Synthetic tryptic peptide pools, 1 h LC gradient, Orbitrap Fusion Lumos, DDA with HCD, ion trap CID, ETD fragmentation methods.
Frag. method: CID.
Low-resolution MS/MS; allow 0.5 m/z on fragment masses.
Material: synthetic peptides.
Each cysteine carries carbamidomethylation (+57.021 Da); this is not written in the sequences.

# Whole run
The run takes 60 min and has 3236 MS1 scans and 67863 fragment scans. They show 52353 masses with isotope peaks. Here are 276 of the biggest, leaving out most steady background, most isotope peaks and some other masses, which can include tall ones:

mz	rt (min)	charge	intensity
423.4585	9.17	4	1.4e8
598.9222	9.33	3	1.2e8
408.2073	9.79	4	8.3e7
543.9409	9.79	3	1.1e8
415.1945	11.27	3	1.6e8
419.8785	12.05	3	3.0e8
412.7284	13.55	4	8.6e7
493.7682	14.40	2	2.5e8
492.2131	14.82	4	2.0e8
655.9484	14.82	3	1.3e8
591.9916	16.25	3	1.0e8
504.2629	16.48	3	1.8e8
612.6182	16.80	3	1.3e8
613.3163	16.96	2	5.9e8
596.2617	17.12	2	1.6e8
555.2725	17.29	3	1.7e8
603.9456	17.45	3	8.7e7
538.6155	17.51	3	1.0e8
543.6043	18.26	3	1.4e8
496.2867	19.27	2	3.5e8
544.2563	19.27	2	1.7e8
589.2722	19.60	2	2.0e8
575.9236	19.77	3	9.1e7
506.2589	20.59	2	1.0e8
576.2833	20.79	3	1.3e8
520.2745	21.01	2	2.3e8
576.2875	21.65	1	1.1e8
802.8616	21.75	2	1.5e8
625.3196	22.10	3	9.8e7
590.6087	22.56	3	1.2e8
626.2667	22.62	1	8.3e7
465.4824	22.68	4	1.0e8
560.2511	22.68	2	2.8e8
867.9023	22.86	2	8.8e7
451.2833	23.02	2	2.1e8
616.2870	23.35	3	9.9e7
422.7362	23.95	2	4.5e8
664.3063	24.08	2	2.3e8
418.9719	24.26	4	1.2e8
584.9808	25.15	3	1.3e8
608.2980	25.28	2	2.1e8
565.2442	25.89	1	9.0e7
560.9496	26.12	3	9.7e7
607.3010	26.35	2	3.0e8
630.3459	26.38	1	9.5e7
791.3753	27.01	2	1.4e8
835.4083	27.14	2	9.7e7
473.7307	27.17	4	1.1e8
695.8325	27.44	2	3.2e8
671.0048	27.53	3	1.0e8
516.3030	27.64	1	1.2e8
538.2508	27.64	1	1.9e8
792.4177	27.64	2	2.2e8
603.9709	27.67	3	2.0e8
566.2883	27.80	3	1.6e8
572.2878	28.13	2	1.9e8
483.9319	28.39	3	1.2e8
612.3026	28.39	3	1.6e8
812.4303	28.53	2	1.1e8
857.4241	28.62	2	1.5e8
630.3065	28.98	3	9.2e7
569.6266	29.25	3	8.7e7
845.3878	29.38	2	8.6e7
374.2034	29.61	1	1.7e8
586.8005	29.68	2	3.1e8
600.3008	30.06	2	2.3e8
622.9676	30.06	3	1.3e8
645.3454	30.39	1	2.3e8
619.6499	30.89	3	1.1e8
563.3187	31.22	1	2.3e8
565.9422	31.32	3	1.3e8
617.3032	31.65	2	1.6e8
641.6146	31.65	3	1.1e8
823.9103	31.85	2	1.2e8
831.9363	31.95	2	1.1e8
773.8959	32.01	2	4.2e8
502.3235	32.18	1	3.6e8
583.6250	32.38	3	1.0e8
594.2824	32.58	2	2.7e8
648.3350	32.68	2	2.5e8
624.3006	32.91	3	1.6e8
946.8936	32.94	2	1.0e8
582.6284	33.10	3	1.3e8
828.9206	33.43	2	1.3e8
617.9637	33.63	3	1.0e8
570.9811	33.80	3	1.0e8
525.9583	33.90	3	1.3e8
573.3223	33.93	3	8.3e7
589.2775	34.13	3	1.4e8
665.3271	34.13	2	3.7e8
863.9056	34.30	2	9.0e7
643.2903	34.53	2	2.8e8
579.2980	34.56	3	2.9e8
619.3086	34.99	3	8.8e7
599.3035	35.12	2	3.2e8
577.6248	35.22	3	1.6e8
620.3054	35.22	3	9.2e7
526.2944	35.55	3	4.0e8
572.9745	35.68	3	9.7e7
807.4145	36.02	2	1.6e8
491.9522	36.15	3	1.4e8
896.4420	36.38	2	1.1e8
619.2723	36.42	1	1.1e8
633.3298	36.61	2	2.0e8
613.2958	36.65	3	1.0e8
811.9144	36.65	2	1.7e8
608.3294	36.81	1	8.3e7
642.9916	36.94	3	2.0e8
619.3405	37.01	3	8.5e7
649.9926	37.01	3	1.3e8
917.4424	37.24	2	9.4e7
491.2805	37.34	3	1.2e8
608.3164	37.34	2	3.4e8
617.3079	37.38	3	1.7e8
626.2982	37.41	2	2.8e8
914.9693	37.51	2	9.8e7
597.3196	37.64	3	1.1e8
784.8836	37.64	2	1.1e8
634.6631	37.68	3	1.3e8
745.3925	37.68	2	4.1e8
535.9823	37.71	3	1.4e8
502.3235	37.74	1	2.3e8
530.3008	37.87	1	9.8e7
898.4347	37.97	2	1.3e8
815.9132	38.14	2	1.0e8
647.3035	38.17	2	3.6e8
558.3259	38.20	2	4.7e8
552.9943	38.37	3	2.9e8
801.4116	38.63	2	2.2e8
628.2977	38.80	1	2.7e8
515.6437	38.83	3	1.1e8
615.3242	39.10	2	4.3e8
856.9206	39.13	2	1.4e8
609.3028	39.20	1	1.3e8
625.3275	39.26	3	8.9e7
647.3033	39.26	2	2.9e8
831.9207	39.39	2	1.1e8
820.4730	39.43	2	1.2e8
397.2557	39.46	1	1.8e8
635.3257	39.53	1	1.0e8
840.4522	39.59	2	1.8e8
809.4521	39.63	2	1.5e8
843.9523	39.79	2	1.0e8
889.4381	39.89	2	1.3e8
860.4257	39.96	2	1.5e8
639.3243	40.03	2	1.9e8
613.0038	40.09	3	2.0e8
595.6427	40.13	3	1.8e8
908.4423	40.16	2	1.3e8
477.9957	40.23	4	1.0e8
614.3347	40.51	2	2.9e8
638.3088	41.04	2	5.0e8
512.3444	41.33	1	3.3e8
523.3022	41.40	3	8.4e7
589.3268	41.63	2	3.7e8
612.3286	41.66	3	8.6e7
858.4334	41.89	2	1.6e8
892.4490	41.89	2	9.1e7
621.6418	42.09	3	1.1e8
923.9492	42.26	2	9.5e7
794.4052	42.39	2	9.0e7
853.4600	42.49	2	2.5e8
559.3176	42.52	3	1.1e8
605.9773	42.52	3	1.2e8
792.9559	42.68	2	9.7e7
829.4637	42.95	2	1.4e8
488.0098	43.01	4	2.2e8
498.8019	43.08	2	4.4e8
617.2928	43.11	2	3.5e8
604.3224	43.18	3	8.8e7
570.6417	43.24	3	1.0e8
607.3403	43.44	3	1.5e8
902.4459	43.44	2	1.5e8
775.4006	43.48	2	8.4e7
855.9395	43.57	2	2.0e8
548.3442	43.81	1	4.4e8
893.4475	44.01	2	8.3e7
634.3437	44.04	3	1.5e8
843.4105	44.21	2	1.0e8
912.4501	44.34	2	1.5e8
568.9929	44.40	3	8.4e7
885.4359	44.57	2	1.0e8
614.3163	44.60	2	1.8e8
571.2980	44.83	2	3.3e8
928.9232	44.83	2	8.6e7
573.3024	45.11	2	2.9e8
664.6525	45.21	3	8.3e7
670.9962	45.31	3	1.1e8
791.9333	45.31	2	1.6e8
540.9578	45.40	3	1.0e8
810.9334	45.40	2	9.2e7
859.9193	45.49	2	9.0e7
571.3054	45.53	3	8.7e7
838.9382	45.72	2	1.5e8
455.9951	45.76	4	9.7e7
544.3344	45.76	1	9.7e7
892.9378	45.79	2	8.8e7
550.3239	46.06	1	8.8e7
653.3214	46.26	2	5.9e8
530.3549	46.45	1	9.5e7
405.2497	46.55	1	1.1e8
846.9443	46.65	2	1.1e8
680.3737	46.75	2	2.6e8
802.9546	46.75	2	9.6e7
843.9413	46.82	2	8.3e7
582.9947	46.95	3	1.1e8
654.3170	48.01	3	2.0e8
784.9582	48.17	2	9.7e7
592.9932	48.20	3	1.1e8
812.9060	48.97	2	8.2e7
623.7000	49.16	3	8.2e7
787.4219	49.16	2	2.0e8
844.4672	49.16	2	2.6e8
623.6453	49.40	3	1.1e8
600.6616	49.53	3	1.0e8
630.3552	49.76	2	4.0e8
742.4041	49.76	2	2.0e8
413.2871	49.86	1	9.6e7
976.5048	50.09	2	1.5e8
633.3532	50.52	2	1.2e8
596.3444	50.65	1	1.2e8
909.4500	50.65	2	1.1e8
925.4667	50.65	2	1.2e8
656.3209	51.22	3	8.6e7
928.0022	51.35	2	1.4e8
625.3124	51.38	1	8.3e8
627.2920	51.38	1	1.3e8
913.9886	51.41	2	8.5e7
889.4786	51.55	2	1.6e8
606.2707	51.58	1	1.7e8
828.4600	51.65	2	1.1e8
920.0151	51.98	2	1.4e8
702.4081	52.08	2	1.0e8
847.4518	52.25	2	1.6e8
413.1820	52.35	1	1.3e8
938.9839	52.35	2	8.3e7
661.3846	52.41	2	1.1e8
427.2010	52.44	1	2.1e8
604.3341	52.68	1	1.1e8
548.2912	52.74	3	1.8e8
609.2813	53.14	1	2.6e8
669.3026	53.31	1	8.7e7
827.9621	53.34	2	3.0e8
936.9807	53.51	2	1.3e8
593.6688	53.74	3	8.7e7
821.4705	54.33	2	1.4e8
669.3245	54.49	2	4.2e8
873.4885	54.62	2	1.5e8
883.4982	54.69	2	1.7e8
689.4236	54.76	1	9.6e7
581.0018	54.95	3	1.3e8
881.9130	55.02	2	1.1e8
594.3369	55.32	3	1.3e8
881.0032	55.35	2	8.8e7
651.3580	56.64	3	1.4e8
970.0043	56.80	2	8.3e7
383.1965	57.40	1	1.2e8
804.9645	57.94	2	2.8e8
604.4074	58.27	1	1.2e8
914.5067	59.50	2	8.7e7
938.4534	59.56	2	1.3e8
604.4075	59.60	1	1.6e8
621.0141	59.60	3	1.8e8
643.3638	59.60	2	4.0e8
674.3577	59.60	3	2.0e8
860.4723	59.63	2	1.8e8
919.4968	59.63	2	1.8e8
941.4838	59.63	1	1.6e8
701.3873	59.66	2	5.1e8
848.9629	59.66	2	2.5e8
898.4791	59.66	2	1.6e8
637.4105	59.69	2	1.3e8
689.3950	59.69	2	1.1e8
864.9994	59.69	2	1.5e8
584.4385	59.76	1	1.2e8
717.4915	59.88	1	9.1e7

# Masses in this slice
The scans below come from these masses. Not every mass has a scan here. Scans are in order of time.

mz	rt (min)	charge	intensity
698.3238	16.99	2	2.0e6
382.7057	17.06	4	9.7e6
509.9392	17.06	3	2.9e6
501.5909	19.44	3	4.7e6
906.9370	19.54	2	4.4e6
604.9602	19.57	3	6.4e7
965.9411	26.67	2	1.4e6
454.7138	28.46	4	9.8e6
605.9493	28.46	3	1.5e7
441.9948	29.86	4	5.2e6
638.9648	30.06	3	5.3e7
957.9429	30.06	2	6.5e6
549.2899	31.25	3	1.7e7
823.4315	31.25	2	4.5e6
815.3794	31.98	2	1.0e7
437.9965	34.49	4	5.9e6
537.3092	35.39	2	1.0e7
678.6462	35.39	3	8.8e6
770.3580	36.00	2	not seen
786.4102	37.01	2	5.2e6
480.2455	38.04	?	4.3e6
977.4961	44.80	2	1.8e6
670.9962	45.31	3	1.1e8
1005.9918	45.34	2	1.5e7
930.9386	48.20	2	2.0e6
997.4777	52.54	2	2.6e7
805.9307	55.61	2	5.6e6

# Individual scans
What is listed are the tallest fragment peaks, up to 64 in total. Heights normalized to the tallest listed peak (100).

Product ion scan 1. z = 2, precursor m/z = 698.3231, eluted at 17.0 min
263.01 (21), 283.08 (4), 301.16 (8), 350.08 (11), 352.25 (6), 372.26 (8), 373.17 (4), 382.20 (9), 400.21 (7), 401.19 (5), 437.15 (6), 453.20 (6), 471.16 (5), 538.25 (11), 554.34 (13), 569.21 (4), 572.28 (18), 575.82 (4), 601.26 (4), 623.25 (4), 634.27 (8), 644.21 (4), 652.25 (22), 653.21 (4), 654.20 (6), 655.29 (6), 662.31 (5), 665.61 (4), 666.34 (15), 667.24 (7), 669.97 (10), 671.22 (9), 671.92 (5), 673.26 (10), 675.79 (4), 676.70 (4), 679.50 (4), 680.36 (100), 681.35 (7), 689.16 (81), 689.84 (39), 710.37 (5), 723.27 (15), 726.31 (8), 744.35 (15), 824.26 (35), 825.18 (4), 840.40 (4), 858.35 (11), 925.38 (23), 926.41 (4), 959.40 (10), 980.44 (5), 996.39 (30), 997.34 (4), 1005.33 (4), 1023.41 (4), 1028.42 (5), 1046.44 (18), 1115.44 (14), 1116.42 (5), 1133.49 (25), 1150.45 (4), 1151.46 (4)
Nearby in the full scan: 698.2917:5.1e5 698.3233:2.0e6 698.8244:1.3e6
Shortlist:
* AQTVATTANTSSPM(+15.99) (very high, 99%)
Marked peaks: y2 = 263.01, b3-H2O = 283.08, b3 = 301.16, y3 = 350.08, a4 = 372.26, b4-H2O = 382.20, b4 = 400.21, y4 = 437.15, b5-H2O = 453.20, b5 = 471.16, y5 = 538.25, b6-H2O = 554.34, b6 = 572.28, y6-H2O = 634.27, y6 = 652.25, y6 13C = 653.21, b7-H2O = 655.29, b7 = 673.26, precursor-H2O 2+ = 689.16, y7 = 723.27, b8-H2O = 726.31, b8 = 744.35, y8 = 824.26, y8 13C = 825.18, b9-H2O = 840.40, b9 = 858.35, y9 = 925.38, y9 13C = 926.41, b10 = 959.40, y10 = 996.39, y10 13C = 997.34, b11-H2O = 1028.42, b11 = 1046.44, b12-H2O = 1115.44, b12 = 1133.49

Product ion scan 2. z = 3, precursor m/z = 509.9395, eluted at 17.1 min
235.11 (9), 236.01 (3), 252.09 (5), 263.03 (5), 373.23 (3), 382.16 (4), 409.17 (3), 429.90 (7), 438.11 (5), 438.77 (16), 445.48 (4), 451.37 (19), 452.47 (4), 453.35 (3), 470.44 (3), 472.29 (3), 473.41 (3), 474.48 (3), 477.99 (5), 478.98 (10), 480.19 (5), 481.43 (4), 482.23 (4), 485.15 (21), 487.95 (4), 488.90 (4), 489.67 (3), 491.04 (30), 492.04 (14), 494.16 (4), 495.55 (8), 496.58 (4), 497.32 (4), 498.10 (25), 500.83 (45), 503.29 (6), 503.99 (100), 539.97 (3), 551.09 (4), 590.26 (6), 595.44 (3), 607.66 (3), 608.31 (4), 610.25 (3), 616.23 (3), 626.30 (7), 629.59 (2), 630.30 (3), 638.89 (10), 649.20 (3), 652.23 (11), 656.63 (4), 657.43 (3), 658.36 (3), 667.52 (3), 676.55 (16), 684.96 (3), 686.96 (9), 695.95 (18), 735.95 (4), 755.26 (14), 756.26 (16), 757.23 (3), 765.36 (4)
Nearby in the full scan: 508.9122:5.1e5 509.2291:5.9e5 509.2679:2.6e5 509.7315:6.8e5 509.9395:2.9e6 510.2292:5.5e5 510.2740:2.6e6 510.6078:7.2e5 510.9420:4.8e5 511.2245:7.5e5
Shortlist:
* HNSALEIHKAIHTG (very high, 99%)
Marked peaks: b2-NH3 = 235.11, b2 = 252.09, y8 2+ = 438.77, b12 3+ or b8 2+ = 451.37, b13 3+ = 485.15, y5 = 498.10, precursor-H2O 3+ = 503.99, y6 = 626.30, y12 2+ = 638.89, b6 = 652.23, b12 2+ = 676.55, y13-H2O 2+ = 686.96, y13 2+ = 695.95, b7 = 765.36

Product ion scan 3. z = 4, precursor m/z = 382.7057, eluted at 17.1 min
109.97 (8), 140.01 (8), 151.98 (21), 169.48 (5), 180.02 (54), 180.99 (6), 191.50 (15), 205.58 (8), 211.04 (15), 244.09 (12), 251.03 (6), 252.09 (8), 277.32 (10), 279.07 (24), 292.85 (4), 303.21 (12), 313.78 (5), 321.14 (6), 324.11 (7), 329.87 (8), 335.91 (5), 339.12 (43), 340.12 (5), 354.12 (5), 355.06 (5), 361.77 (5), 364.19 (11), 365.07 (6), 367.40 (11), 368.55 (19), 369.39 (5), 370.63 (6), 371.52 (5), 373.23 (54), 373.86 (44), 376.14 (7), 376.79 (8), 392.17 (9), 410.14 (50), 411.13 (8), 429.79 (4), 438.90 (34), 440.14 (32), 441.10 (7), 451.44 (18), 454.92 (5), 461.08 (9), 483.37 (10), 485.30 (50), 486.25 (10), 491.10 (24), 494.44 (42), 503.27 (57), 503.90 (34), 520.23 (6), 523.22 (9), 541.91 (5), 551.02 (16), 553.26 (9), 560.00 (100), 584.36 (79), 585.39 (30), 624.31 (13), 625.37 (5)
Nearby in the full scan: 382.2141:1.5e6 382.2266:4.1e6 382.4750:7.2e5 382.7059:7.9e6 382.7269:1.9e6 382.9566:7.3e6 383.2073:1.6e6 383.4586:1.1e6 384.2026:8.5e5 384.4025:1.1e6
Same neutral mass as scan 2, in a different charge state and at about the same time. Shared peaks include scan 2's b2, b13 3+ and y8 2+.
Shortlist:
* HNSALEIHKAIHTG (very high, 99%)
Marked peaks: b2 = 252.09, b3-H2O = 321.14, b3 = 339.12, b4-H2O = 392.17, b4 = 410.14, b4 13C = 411.13, y8 2+ = 438.90, b12 3+ or b8 2+ = 451.44, b13 3+ = 485.30, y9 2+ = 503.27, b5 = 523.22, y10 2+ = 560.00, a6 = 624.31

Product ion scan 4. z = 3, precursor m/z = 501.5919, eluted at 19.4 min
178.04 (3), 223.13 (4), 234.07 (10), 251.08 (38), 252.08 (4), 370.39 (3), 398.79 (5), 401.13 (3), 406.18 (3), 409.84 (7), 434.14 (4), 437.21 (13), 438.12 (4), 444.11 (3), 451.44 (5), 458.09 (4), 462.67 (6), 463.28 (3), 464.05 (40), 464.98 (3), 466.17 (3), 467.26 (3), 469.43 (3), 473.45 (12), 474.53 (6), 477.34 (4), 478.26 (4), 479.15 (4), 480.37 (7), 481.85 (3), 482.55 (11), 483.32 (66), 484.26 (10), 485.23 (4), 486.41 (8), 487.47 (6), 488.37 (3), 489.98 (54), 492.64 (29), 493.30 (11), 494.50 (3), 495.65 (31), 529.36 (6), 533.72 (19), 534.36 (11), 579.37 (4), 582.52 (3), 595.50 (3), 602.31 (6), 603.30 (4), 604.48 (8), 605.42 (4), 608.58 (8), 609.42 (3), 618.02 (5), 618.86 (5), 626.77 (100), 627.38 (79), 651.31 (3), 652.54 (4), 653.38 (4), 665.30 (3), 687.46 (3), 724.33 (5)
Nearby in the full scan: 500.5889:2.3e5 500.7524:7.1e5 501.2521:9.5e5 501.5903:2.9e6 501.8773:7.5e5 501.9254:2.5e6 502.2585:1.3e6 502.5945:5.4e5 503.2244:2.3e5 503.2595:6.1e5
Shortlist:
* LHWAAGAGHEQAVR (very high, 99%)
Marked peaks: a2 = 223.13, b2 = 251.08, b3 = 437.21, b3 13C = 438.12, y13 3+ = 464.05, y4 = 473.45, precursor-H2O 3+ = 495.65, y11 2+ = 533.72, b5 = 579.37, y5 = 602.31, y12 2+ = 626.77

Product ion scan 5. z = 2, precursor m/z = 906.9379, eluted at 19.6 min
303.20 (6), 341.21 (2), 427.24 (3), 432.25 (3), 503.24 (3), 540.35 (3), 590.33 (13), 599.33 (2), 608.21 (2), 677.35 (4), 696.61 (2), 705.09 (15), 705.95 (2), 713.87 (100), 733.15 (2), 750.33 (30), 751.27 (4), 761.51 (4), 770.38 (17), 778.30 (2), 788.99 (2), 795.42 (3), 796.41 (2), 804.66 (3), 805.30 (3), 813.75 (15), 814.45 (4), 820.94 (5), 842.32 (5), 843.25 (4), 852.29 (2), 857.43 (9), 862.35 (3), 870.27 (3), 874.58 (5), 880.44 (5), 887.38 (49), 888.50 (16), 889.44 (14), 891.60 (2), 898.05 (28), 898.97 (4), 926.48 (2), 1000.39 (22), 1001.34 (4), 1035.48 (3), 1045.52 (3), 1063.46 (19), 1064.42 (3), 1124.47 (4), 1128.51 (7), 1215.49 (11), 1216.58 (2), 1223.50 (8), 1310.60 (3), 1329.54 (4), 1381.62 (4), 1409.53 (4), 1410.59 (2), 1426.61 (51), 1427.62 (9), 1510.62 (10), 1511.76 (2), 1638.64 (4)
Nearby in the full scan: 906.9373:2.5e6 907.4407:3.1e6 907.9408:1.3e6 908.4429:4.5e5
Shortlist:
* VSSLPNSQIHCSAEQR (very high, 99%)
Marked peaks: y2 = 303.20, y3 = 432.25, y4 = 503.24, y5 = 590.33, y10 2+ = 608.21, y12 2+ = 713.87, y6 = 750.33, y6 13C = 751.27, y13 2+ = 770.38, b8-H2O = 795.42, y14 2+ = 813.75, y15 2+ = 857.43, y7-NH3 = 870.27, y7 = 887.38, y7 13C = 888.50, precursor-H2O 2+ = 898.05, b9 = 926.48, y8 = 1000.39, y8 13C = 1001.34, a10 = 1035.48, b10-H2O = 1045.52, b10 = 1063.46, b10 13C = 1064.42, y9 = 1128.51, y10 = 1215.49, y10 13C = 1216.58, b11 = 1223.50, b12 = 1310.60, y11 = 1329.54, b13 = 1381.62, y12-NH3 = 1409.53, y12-NH3 13C = 1410.59, y12 = 1426.61, y12 13C = 1427.62, b14 = 1510.62, b14 13C = 1511.76, b15 = 1638.64

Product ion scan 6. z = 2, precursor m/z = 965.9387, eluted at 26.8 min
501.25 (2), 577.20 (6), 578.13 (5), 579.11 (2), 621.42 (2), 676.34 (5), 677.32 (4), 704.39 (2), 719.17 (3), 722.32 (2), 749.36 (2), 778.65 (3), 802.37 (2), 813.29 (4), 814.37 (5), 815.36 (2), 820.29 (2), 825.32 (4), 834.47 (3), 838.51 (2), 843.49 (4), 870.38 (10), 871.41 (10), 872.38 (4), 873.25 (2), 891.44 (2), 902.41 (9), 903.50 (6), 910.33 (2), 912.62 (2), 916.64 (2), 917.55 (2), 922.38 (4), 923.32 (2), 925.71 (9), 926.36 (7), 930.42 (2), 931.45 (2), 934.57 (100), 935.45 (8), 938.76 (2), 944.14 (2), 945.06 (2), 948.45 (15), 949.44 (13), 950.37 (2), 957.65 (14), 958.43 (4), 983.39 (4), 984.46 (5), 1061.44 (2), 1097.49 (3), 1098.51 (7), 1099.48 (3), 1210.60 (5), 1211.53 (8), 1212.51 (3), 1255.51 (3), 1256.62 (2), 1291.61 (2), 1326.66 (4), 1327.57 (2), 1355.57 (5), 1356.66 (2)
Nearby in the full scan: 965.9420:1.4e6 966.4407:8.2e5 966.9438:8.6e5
Shortlist:
* VM(+15.99)ETEDLNLGHVCQNR (very high, 99%)
Marked peaks: y4 = 577.20, y5 = 676.34, y6 = 813.29, y7 = 870.38, b8-H2O = 930.42, b8 = 948.45, precursor-NH3 2+ = 957.65, y8 = 983.39, b9 = 1061.44, y9 = 1097.49, y10 = 1210.60, b11 = 1255.51, b11 13C = 1256.62, a12 = 1326.66

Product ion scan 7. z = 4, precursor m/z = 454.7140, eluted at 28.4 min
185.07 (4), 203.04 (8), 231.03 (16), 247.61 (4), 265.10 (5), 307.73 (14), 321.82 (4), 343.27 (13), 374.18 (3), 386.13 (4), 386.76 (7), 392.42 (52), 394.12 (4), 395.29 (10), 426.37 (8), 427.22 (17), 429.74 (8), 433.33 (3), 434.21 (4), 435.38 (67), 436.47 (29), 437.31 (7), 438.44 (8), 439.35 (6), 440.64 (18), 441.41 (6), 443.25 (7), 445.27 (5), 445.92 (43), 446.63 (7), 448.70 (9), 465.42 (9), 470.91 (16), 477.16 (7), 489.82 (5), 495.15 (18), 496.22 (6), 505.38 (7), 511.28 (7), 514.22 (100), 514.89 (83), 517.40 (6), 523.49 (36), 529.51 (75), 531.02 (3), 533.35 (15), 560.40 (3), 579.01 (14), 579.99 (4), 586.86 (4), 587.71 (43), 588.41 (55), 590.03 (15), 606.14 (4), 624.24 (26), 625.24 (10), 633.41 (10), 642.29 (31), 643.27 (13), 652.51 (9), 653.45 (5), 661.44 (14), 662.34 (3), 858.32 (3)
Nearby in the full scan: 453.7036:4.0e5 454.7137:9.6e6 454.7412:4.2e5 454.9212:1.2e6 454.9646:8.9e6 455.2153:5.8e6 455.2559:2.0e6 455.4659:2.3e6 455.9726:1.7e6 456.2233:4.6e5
Shortlist:
* TEYTFFSAPHHTYSK (very high, 99%)
Marked peaks: a2 = 203.04, b2 = 231.03, y9 3+ = 343.27, y10 3+ = 392.42, b3 = 394.12, b6 2+ = 395.29, y7-H2O 2+ = 426.37, y7 2+ = 435.38, b8-H2O 2+ = 465.42, y8 2+ = 470.91, b4-H2O = 477.16, b4 = 495.15, b4 13C = 496.22, y9 2+ = 514.22, y13 3+ = 529.51, y10 2+ = 587.71, b5-H2O = 624.24, b5-H2O 13C = 625.24, b5 = 642.29, b5 13C = 643.27, y11-H2O 2+ = 652.51, y11 2+ = 661.44

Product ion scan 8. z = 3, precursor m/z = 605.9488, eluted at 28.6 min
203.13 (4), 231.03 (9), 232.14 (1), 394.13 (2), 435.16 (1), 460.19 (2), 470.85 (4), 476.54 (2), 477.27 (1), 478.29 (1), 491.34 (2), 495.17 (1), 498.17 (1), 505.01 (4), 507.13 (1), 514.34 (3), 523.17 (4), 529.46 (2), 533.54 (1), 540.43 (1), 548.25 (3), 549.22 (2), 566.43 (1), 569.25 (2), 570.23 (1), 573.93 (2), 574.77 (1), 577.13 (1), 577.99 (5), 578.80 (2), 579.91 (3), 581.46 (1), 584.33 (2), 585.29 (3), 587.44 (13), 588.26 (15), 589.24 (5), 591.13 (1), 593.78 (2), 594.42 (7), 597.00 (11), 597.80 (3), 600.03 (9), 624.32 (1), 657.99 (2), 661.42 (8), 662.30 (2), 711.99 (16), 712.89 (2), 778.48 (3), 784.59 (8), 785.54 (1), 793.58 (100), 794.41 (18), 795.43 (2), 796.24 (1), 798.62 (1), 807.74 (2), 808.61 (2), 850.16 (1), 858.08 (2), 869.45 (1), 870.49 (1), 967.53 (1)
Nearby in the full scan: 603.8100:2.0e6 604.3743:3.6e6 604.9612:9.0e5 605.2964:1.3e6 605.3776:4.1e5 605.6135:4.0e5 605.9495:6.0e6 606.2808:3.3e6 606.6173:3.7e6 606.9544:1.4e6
The same neutral mass as scan 7, at another charge and at about the same time. Recurring here: scan 7's b2, b3, y8 2+ and y11 2+.
Shortlist:
* TEYTFFSAPHHTYSK (very high, 99%)
Marked peaks: a2 = 203.13, b2 = 231.03, b3 = 394.13, y8 2+ = 470.85, y10 2+ = 588.26, precursor-H2O 3+ = 600.03, y11 2+ = 661.42, y12 2+ = 711.99, y13 2+ = 793.58

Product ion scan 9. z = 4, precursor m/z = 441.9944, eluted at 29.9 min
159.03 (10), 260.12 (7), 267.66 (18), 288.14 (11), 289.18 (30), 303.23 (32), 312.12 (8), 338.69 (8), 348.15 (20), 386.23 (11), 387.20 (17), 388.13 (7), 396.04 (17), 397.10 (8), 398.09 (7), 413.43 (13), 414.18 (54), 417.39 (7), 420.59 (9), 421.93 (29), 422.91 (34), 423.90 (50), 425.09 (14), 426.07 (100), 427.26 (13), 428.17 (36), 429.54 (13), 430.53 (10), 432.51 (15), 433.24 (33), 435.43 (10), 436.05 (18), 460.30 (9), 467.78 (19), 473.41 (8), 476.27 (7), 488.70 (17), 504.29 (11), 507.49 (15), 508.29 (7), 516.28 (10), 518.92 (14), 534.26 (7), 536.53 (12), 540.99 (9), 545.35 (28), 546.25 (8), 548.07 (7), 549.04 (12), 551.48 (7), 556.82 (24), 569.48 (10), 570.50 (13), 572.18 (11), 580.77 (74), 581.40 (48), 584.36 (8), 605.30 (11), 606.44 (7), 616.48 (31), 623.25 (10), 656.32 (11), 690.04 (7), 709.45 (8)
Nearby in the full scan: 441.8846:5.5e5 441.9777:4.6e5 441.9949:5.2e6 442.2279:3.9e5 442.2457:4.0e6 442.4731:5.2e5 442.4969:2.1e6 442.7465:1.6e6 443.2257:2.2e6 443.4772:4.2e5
Shortlist:
* PLHWAAIKGQM(+15.99)EVIR (very high, 99%)
Marked peaks: immonium W = 159.03, b4 2+ = 267.66, y2 = 288.14, b5 2+ = 303.23, b6 2+ = 338.69, b3 = 348.15, y3 = 387.20, y8 2+ = 488.70, y4 = 516.28, b4 = 534.26, y9 2+ = 545.35, y10 2+ = 580.77, b5 = 605.30, y11 2+ = 616.48, b12 2+ = 690.04, y12 2+ = 709.45

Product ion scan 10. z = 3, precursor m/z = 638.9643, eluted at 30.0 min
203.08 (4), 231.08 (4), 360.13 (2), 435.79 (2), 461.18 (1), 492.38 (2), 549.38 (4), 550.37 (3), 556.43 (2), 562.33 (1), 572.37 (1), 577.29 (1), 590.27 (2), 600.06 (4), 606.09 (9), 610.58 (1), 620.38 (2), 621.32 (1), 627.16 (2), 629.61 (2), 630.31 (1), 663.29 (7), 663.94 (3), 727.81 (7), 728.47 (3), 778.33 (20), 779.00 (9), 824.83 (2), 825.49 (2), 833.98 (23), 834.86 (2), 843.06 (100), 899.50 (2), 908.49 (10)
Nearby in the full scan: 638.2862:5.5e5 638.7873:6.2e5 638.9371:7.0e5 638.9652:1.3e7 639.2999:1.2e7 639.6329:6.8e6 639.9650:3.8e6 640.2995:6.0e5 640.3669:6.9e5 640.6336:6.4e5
Shortlist:
* VMETEDLNLGHVCQNR (very high, 99%)
Marked peaks: a2 = 203.08, b2 = 231.08, b3 = 360.13, y7 2+ = 435.79, y9 2+ = 549.38, y10 2+ or y15 3+ = 606.09, b11 2+ = 620.38, y11 2+ = 663.29, y12 2+ = 727.81, y13 2+ = 778.33, y14-H2O 2+ = 833.98, y14 2+ = 843.06, y15-H2O 2+ = 899.50, y15 2+ = 908.49

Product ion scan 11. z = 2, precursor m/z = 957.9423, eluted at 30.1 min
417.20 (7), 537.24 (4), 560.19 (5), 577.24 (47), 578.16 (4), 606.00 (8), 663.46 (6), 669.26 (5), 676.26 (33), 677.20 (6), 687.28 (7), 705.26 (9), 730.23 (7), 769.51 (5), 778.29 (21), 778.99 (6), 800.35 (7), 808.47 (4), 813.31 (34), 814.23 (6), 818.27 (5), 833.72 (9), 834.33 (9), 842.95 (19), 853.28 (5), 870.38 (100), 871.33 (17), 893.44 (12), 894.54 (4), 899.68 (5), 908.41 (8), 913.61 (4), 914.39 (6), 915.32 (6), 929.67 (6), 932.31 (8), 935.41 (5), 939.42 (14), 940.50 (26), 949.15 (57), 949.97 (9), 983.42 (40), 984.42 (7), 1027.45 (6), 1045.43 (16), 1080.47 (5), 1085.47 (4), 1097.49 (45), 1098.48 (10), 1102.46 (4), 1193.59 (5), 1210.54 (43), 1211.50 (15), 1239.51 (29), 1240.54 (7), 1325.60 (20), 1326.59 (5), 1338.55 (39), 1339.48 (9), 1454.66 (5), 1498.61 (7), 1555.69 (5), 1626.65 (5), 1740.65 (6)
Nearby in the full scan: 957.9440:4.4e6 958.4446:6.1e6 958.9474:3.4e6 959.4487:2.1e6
Same neutral mass as scan 10, in a different charge state and at about the same time. Shared peaks include scan 10's y11 2+, y13 2+, y14 2+ and y15 2+.
Shortlist:
* VMETEDLNLGHVCQNR (very high, 99%)
Marked peaks: y3 = 417.20, y4-NH3 = 560.19, y4 = 577.24, y4 13C = 578.16, y10 2+ = 606.00, y11 2+ = 663.46, y5 = 676.26, b6-H2O = 687.28, b6 = 705.26, y13 2+ = 778.29, b7-H2O = 800.35, y6 = 813.31, y6 13C = 814.23, b7 = 818.27, y14-H2O 2+ or y14-NH3 2+ = 834.33, y14 2+ = 842.95, y7-NH3 = 853.28, y7 = 870.38, y7 13C = 871.33, y15 2+ = 908.41, b8-H2O = 914.39, b8 = 932.31, precursor-H2O 2+ = 949.15, y8 = 983.42, y8 13C = 984.42, b9-H2O = 1027.45, b9 = 1045.43, y9-NH3 = 1080.47, b10-NH3 = 1085.47, y9 = 1097.49, y9 13C = 1098.48, b10 = 1102.46, y10-NH3 = 1193.59, y10 = 1210.54, y10 13C = 1211.50, b11 = 1239.51, b11 13C = 1240.54, y11 = 1325.60, y11 13C = 1326.59, b12 = 1338.55, b12 13C = 1339.48, y12 = 1454.66, b13 = 1498.61, y13 = 1555.69, b14 = 1626.65, b15 = 1740.65

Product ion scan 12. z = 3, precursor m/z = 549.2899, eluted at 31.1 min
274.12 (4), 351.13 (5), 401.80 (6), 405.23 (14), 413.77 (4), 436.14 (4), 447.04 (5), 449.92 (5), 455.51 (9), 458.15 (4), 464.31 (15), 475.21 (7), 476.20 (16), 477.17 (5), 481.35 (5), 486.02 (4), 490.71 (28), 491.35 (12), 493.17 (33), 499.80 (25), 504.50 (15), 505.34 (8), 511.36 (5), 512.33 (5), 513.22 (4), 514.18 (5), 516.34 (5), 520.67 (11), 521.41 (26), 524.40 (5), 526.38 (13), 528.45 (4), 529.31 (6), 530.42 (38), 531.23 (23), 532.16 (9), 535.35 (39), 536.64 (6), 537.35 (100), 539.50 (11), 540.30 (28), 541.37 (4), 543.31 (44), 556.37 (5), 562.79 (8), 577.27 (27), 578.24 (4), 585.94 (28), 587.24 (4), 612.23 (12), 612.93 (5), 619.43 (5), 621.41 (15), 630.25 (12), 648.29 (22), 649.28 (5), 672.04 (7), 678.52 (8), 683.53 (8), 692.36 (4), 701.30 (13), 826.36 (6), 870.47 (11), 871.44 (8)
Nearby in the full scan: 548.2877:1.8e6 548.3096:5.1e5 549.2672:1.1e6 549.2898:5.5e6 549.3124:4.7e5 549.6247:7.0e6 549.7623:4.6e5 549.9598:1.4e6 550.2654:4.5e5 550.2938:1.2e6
Shortlist:
* DFKLPPGATAATATER (very high, 99%)
Marked peaks: y3 = 405.23, b8 2+ = 413.77, b9 2+ = 464.31, y4 = 476.20, y4 13C = 477.17, b10-H2O 2+ = 490.71, b10 2+ = 499.80, b11-H2O 2+ = 526.38, b11 2+ = 535.35, precursor-H2O 3+ = 543.31, y5 = 577.27, y5 13C = 578.24, b12 2+ = 585.94, b13 2+ = 621.41, y6 = 648.29, y6 13C = 649.28, y14 2+ = 692.36, y7-H2O = 701.30, b8 = 826.36

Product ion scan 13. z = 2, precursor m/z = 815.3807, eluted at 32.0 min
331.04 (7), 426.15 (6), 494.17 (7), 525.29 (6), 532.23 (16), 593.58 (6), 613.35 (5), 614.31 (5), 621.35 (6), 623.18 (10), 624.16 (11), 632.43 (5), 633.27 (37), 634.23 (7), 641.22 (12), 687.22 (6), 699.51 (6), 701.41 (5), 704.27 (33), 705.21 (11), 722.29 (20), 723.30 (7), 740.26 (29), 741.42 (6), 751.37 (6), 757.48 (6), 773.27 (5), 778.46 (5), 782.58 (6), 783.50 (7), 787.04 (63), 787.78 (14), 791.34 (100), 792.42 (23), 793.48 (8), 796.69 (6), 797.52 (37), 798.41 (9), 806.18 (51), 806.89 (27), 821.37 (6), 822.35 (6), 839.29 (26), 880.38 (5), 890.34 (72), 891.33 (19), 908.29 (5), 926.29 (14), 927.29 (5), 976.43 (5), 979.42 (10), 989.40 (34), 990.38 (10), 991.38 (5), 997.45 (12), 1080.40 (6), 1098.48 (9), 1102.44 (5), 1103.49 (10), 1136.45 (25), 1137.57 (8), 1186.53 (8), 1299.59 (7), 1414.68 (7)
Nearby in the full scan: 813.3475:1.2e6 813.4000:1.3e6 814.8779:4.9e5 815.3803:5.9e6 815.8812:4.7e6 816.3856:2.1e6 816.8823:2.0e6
Shortlist:
* QDSYFVVSATNENR (very high, 99%)
Marked peaks: b3 = 331.04, b4 = 494.17, y4 = 532.23, a5 = 613.35, b5-H2O = 623.18, b5-NH3 = 624.16, y5 = 633.27, y5 13C = 634.23, b5 = 641.22, y6-NH3 = 687.22, y6 = 704.27, y6 13C = 705.21, b6-H2O = 722.29, b6 = 740.26, b6 13C = 741.42, y13 2+ = 751.37, y7-H2O = 773.27, y7 = 791.34, y7 13C = 792.42, precursor-H2O 2+ = 806.18, b7-H2O = 821.37, b7 = 839.29, y8 = 890.34, y8 13C = 891.33, b8-H2O = 908.29, b8 = 926.29, b8 13C = 927.29, b9-H2O = 979.42, y9 = 989.40, y9 13C = 990.38, b9 = 997.45, b10-H2O = 1080.40, b10 = 1098.48, y10 = 1136.45, y10 13C = 1137.57, y11 = 1299.59

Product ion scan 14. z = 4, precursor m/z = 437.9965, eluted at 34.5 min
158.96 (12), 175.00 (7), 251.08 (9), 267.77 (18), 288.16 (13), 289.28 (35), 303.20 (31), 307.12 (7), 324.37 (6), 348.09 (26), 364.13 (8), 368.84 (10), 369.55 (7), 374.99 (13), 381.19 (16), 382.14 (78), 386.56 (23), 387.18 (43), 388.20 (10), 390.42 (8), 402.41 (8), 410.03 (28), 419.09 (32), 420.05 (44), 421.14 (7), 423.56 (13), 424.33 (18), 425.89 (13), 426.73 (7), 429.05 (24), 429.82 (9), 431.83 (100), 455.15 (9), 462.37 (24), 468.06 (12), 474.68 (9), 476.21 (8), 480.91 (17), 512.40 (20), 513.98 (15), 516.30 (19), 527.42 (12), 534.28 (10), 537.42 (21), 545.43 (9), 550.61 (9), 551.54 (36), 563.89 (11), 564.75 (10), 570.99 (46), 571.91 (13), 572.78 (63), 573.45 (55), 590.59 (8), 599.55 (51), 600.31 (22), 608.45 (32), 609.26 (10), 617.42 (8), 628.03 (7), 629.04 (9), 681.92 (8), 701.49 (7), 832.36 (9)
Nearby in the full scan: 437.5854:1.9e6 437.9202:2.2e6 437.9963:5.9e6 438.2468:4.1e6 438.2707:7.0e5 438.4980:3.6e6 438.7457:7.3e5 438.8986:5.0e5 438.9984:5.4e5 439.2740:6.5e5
Against scan 9, this peptide measures about 15.99 Da lighter. The peaks in common include scan 9's b3, b4, b4 2+, b5 2+, y2, y3 and y4. Shifted by that mass, divided by the ion's charge: that scan's b12 2+ to 681.92, y8 2+ to 480.91, y9 2+ to 537.42, y10 2+ to 572.78, y11 2+ to 608.45.
Shortlist:
* PLHWAAIKGQMEVIR (very high, 99%)
Marked peaks: immonium W = 158.96, y1 = 175.00, b4 2+ = 267.77, y2 = 288.16, b5 2+ = 303.20, y5 2+ = 324.37, b3 = 348.09, y10 3+ = 382.14, y3 = 387.18, y3 13C = 388.20, y12 3+ = 468.06, y8 2+ = 480.91, y4 = 516.30, b4 = 534.28, y9 2+ = 537.42, y14 3+ or b10 2+ = 551.54, y10 2+ = 572.78, y11 2+ = 608.45, b11 2+ = 617.42, b12 2+ = 681.92, y12 2+ = 701.49, y7 = 832.36

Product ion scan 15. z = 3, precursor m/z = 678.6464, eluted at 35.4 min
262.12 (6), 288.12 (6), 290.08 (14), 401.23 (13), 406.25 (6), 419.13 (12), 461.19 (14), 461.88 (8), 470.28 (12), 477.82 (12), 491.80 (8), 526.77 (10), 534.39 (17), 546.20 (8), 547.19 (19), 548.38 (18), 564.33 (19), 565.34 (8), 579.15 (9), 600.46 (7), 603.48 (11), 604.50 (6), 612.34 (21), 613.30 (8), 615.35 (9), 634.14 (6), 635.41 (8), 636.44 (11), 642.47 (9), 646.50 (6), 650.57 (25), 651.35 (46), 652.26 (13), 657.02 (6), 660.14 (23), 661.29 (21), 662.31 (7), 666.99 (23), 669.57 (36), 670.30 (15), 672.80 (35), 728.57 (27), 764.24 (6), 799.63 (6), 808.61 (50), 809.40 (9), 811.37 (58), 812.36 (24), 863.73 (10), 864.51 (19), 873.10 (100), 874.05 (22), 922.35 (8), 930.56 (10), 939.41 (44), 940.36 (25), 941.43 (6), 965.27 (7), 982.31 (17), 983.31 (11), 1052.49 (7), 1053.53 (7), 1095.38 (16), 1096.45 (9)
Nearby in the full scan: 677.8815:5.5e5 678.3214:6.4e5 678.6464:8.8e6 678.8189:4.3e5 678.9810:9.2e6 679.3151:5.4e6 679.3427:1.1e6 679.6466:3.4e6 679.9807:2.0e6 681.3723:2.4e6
Shortlist:
* CEECGKAFIQCSYLIR (very high, 99%)
Marked peaks: a2 = 262.12, y2 = 288.12, b2 = 290.08, y3 = 401.23, y6 2+ = 406.25, b3 = 419.13, y7 2+ = 470.28, b8 2+ = 491.80, y8 2+ = 526.77, y4 = 564.33, y4 13C = 565.34, b4 = 579.15, y9 2+ = 600.46, b10 2+ = 612.34, y5 = 651.35, y5 13C = 652.26, precursor-H2O 3+ = 672.80, y12 2+ = 728.57, b6 = 764.24, y13 2+ = 808.61, y6 = 811.37, y6 13C = 812.36, y14 2+ = 873.10, b15 2+ = 930.56, y7 = 939.41, y7 13C = 940.36, b8-NH3 = 965.27, b8 = 982.31, b8 13C = 983.31, y8 = 1052.49, b9 = 1095.38, b9 13C = 1096.45

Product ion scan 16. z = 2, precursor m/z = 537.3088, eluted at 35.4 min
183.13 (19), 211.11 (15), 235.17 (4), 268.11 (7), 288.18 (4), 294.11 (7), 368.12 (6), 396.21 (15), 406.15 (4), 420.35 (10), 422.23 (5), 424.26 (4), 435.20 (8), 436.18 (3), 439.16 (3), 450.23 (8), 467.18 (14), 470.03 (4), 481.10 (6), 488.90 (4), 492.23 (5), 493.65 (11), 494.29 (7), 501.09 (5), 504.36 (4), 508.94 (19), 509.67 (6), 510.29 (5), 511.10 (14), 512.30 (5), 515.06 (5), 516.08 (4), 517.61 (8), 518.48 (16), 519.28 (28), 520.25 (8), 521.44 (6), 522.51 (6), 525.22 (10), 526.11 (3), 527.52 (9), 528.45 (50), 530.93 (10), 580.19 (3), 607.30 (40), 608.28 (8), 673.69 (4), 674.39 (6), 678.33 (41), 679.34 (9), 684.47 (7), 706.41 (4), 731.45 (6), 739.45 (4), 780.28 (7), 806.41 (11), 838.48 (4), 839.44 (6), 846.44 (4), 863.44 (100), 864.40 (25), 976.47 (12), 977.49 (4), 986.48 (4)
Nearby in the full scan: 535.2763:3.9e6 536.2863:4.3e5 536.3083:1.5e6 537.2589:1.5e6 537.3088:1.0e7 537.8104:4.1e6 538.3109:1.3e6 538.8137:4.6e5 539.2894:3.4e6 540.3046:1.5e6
Shortlist:
* PLGQAATFLR (very high, 99%)
Marked peaks: a2 = 183.13, b2 = 211.11, b3 = 268.11, y2 = 288.18, a4 = 368.12, b4 = 396.21, y3 = 435.20, b5-NH3 = 450.23, b5 = 467.18, a6 = 510.29, y4-NH3 = 519.28, precursor-H2O 2+ = 528.45, y5 = 607.30, y5 13C = 608.28, y6 = 678.33, y6 13C = 679.34, y7 = 806.41, y8-NH3 = 846.44, y8 = 863.44, y8 13C = 864.40, y9 = 976.47, y9 13C = 977.49

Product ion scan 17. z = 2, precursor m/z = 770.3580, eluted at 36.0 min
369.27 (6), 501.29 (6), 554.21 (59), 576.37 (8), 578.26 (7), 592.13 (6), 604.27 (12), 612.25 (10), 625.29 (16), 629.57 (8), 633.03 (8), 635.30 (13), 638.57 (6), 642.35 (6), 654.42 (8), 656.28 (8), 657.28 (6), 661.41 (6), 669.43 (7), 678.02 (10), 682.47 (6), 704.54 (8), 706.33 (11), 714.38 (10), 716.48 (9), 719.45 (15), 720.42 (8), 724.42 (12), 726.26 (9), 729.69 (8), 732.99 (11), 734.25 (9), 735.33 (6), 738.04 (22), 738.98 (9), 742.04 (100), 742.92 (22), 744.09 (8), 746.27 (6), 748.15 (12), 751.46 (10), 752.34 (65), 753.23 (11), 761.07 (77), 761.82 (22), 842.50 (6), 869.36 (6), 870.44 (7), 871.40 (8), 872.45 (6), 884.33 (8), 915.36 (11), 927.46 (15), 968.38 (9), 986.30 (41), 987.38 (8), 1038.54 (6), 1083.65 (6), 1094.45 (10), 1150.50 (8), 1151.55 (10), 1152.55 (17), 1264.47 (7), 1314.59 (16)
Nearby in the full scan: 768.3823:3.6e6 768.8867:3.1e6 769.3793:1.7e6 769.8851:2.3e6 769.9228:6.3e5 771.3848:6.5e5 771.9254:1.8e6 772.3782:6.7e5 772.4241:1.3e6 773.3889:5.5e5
Shortlist:
* GADIDALCVAPSHVD (very high, 99%)
Marked peaks: y5 = 554.21, y6 = 625.29, b7 = 656.28, y7-H2O or y13 2+ = 706.33, y7 = 724.42, y14-H2O 2+ = 732.99, y14 2+ = 742.04, precursor-H2O 2+ = 761.07, y8 = 884.33, b9 = 915.36, b10-H2O = 968.38, b10 = 986.30, b10 13C = 987.38, b12-H2O = 1152.55

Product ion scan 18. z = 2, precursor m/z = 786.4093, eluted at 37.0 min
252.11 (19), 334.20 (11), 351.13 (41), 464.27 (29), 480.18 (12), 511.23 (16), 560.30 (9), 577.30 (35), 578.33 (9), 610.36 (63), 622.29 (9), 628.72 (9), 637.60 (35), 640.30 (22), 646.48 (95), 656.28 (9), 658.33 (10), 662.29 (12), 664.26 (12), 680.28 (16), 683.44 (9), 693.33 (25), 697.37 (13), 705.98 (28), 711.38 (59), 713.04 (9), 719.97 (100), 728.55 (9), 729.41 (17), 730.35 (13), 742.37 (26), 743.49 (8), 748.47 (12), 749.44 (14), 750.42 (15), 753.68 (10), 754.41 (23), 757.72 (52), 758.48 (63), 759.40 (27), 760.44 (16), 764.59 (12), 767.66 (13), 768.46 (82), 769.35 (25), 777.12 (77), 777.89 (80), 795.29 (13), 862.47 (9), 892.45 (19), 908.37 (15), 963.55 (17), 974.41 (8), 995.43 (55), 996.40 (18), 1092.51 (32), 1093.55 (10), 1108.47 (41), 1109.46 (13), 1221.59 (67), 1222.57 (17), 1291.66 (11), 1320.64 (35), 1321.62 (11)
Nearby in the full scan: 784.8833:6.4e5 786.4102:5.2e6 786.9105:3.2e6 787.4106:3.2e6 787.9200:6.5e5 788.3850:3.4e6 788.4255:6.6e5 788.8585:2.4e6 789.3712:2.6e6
Shortlist:
* NHVIISIDAEKAFD (very high, 99%)
Marked peaks: b2 = 252.11, b3-NH3 or y3-H2O = 334.20, b3 = 351.13, b4 = 464.27, y4 = 480.18, b5-NH3 = 560.30, b5 = 577.30, b5 13C = 578.33, b12 2+ = 646.48, y6-H2O = 662.29, b6 = 664.26, y6 = 680.28, b13 2+ = 719.97, y13 2+ = 729.41, a7 = 749.44, precursor-H2O 2+ = 777.12, y7 = 795.29, b8 = 892.45, y8 = 908.37, b9 = 963.55, y9 = 995.43, y9 13C = 996.40, b10 = 1092.51, b10 13C = 1093.55, y10 = 1108.47, y10 13C = 1109.46, y11 = 1221.59, y11 13C = 1222.57, b12 = 1291.66, y12 = 1320.64, y12 13C = 1321.62

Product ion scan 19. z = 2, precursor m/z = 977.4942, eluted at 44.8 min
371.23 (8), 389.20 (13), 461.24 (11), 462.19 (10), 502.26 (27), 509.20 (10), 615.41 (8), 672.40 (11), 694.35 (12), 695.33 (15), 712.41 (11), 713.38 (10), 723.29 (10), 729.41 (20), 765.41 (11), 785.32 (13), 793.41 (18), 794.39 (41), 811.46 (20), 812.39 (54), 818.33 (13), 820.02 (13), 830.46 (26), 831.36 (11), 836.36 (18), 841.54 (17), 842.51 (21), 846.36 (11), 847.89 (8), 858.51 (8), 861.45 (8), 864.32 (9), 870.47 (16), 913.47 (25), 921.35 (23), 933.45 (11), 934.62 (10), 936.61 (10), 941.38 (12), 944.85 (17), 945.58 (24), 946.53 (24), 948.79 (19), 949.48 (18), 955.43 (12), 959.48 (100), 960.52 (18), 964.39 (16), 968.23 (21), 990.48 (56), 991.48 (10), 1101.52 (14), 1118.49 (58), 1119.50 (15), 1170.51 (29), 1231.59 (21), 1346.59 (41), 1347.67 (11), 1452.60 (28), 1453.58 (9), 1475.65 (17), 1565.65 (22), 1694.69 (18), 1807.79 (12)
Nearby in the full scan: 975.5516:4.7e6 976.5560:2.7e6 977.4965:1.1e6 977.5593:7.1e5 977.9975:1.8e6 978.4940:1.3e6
Shortlist:
* LTTYEDLQCTNILEIK (very high, 99%)
Marked peaks: y3-H2O = 371.23, y3 = 389.20, b4-H2O = 461.24, y4 = 502.26, y5 = 615.41, a6 = 695.33, y6-NH3 = 712.41, b6 = 723.29, y6 = 729.41, y7-H2O = 812.39, b7-H2O = 818.33, y13 2+ = 820.02, y7 = 830.46, y7 13C = 831.36, b7 = 836.36, y14 2+ = 870.47, b8 = 964.39, y8 = 990.48, y8 13C = 991.48, y9-NH3 = 1101.52, y9 = 1118.49, y9 13C = 1119.50, y10 = 1231.59, y11 = 1346.59, y11 13C = 1347.67, b12 = 1452.60, b12 13C = 1453.58, y12 = 1475.65, b13 = 1565.65, b14 = 1694.69, b15 = 1807.79

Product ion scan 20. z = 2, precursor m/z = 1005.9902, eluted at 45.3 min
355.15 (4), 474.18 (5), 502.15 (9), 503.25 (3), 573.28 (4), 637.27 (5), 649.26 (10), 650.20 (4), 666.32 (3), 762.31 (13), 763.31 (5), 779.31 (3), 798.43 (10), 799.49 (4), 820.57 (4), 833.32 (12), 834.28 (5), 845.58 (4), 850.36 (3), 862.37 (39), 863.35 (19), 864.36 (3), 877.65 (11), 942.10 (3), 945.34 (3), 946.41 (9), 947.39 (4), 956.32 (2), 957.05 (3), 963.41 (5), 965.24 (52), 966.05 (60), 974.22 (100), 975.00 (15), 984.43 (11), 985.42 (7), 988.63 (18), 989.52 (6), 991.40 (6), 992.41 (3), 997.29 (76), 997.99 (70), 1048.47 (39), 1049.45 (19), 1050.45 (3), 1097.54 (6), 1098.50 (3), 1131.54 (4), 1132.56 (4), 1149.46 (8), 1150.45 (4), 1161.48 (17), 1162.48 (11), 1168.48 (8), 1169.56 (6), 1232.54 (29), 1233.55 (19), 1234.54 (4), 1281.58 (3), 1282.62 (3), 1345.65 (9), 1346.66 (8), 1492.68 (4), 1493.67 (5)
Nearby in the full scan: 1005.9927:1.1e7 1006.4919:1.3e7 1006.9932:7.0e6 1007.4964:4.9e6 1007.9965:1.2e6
Shortlist:
* QENFFIALGEPKWM(+15.99)ER (very high, 98%)
Marked peaks: b3-NH3 = 355.15, b4-NH3 = 502.15, b4-NH3 13C = 503.25, y4 = 637.27, b5-NH3 = 649.26, b5-NH3 13C = 650.20, b5 = 666.32, b6-NH3 = 762.31, b6-NH3 13C = 763.31, b6 = 779.31, y13 2+ = 820.57, b7-NH3 = 833.32, b7-NH3 13C = 834.28, b7 = 850.36, y6 = 862.37, y6 13C = 863.35, y14 2+ = 877.65, y15 2+ = 942.10, b8-H2O = 945.34, b8-NH3 = 946.41, b8-NH3 13C = 947.39, b8 = 963.41, y7 = 991.40, y7 13C = 992.41, precursor-H2O 2+ = 997.29, y8 = 1048.47, y8 13C = 1049.45, b10-H2O = 1131.54, b10-NH3 = 1132.56, b10 = 1149.46, b10 13C = 1150.45, y9 = 1161.48, y9 13C = 1162.48, y10 = 1232.54, y10 13C = 1233.55, y11 = 1345.65, y11 13C = 1346.66, y12 = 1492.68

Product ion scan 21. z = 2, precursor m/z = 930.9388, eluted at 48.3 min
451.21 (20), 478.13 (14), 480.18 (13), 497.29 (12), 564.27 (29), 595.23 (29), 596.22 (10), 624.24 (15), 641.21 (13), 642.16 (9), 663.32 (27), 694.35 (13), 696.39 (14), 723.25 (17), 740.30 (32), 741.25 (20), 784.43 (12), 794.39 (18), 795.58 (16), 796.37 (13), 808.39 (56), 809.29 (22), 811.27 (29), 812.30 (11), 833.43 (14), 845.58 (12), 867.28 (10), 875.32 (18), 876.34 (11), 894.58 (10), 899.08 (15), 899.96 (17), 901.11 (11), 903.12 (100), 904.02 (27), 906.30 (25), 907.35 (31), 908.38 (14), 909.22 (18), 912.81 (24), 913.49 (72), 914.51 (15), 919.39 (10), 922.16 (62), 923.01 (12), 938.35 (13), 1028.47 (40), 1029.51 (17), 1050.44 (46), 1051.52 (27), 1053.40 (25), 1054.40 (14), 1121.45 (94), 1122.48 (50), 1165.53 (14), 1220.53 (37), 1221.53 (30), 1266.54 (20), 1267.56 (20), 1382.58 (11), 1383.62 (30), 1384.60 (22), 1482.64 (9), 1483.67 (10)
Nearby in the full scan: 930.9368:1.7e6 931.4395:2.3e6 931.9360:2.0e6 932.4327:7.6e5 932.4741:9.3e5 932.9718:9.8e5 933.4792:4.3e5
Shortlist:
* DTNFYVALENVDTTMK (very high, 99%)
Marked peaks: b4 = 478.13, y4 = 480.18, y5 = 595.23, y5 13C = 596.22, b5-NH3 = 624.24, b5 = 641.21, y6 = 694.35, b6-NH3 = 723.25, b6 = 740.30, b6 13C = 741.25, y7 = 808.39, y7 13C = 809.29, b7 = 811.27, b7 13C = 812.30, b8-H2O = 906.30, b8-NH3 = 907.35, b8-NH3 13C = 908.38, y8-H2O = 919.39, precursor-H2O 2+ = 922.16, y9 = 1050.44, y9 13C = 1051.52, b9 = 1053.40, b9 13C = 1054.40, y10 = 1121.45, y10 13C = 1122.48, y11 = 1220.53, y11 13C = 1221.53, b11 = 1266.54, y12 = 1383.62, y12 13C = 1384.60, b13 = 1482.64, b13 13C = 1483.67

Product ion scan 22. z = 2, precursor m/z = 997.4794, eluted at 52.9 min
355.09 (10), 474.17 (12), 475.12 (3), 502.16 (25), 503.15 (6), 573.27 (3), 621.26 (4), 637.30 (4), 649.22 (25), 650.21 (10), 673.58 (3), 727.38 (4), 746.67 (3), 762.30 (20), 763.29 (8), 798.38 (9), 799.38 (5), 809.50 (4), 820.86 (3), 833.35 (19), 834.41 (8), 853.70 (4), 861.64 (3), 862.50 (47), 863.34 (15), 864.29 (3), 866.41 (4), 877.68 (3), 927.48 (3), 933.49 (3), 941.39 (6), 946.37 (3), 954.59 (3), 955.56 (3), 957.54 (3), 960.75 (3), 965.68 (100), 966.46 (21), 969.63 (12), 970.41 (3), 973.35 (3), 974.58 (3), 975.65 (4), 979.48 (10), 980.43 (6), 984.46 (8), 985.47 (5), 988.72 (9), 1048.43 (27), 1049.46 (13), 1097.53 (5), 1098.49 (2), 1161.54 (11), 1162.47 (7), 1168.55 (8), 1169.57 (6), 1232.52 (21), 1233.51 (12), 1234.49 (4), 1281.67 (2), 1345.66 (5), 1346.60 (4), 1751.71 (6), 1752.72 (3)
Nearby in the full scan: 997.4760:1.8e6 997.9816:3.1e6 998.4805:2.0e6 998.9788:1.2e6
Compared with scan 20, the neutral mass is about 17.02 Da lighter. Recurring here: that scan's y4, y6, y8, y9, y10 and y11. Shifted by that mass: that scan's b5 to 649.22, b6 to 762.30, b7 to 833.35, b8 to 946.37.
Shortlist:
* (-17.03)-QENFFIALGEPKWM(+15.99)ER (very high, 98%)
Marked peaks: b3 = 355.09, a4 = 474.17, b4 = 502.16, b4 13C = 503.15, a5 = 621.26, y4 = 637.30, b5 = 649.22, b5 13C = 650.21, b6 = 762.30, b6 13C = 763.29, b7 = 833.35, b7 13C = 834.41, y6 = 862.50, y6 13C = 863.34, b8 = 946.37, y7-H2O = 973.35, precursor-H2O 2+ = 988.72, y8 = 1048.43, y8 13C = 1049.46, y9 = 1161.54, y9 13C = 1162.47, y10 = 1232.52, y10 13C = 1233.51, y11 = 1345.66, y11 13C = 1346.60

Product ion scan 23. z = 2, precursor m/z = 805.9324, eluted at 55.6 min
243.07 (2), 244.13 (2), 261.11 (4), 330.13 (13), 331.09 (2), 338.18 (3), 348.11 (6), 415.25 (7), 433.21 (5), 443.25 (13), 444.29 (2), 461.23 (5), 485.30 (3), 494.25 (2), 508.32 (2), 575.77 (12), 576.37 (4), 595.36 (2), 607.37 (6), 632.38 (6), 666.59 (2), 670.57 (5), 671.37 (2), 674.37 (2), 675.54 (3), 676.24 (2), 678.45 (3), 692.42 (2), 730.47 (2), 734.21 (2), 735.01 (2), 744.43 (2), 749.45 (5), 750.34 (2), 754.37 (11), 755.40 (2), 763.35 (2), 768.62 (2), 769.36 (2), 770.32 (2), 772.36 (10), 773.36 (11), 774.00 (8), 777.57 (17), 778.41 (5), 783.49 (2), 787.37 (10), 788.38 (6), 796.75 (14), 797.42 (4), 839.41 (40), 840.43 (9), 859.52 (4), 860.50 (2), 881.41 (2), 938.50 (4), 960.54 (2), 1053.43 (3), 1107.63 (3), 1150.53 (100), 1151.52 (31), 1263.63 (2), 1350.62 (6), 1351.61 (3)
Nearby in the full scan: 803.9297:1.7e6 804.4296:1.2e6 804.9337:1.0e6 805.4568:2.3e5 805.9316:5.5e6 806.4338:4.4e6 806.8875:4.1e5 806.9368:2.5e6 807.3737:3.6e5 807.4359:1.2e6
Shortlist:
* FSLIPDVPFSGLYR (moderate, 75%)
Marked peaks: b3-H2O = 330.13, y2 = 338.18, b3 = 348.11, b4-H2O = 443.25, b4-H2O 13C = 444.29, b4 = 461.23, y4 = 508.32, y10 2+ = 575.77, y5 = 595.36, y11 2+ = 632.38, a7 = 744.43, b7-H2O = 754.37, b7-H2O 13C = 755.40, b7 = 772.36, precursor-H2O 2+ = 796.75, y7 = 839.41, y7 13C = 840.43, y8 = 938.50, y9 = 1053.43, y10 = 1150.53, y10 13C = 1151.52

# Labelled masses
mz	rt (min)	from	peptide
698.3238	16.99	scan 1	AQTVATTANTSSPM(+15.99)
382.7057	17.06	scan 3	HNSALEIHKAIHTG
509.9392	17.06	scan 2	HNSALEIHKAIHTG
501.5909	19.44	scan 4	LHWAAGAGHEQAVR
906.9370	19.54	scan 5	VSSLPNSQIHCSAEQR
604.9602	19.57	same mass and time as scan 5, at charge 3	VSSLPNSQIHCSAEQR
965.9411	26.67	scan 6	VM(+15.99)ETEDLNLGHVCQNR
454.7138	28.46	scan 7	TEYTFFSAPHHTYSK
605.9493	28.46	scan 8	TEYTFFSAPHHTYSK
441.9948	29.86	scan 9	PLHWAAIKGQM(+15.99)EVIR
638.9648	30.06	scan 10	VMETEDLNLGHVCQNR
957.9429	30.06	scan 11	VMETEDLNLGHVCQNR
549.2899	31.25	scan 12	DFKLPPGATAATATER
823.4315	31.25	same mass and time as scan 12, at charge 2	DFKLPPGATAATATER
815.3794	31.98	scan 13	QDSYFVVSATNENR
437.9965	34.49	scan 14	PLHWAAIKGQMEVIR
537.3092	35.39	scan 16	PLGQAATFLR
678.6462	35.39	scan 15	CEECGKAFIQCSYLIR
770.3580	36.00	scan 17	GADIDALCVAPSHVD
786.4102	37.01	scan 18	NHVIISIDAEKAFD
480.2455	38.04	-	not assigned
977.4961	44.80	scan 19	LTTYEDLQCTNILEIK
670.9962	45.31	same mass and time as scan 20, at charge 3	QENFFIALGEPKWM(+15.99)ER
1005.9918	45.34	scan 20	QENFFIALGEPKWM(+15.99)ER
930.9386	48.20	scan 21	DTNFYVALENVDTTMK
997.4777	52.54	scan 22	(-17.03)-QENFFIALGEPKWM(+15.99)ER
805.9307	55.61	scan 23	FSLIPDVPFSGLYR (uncertain)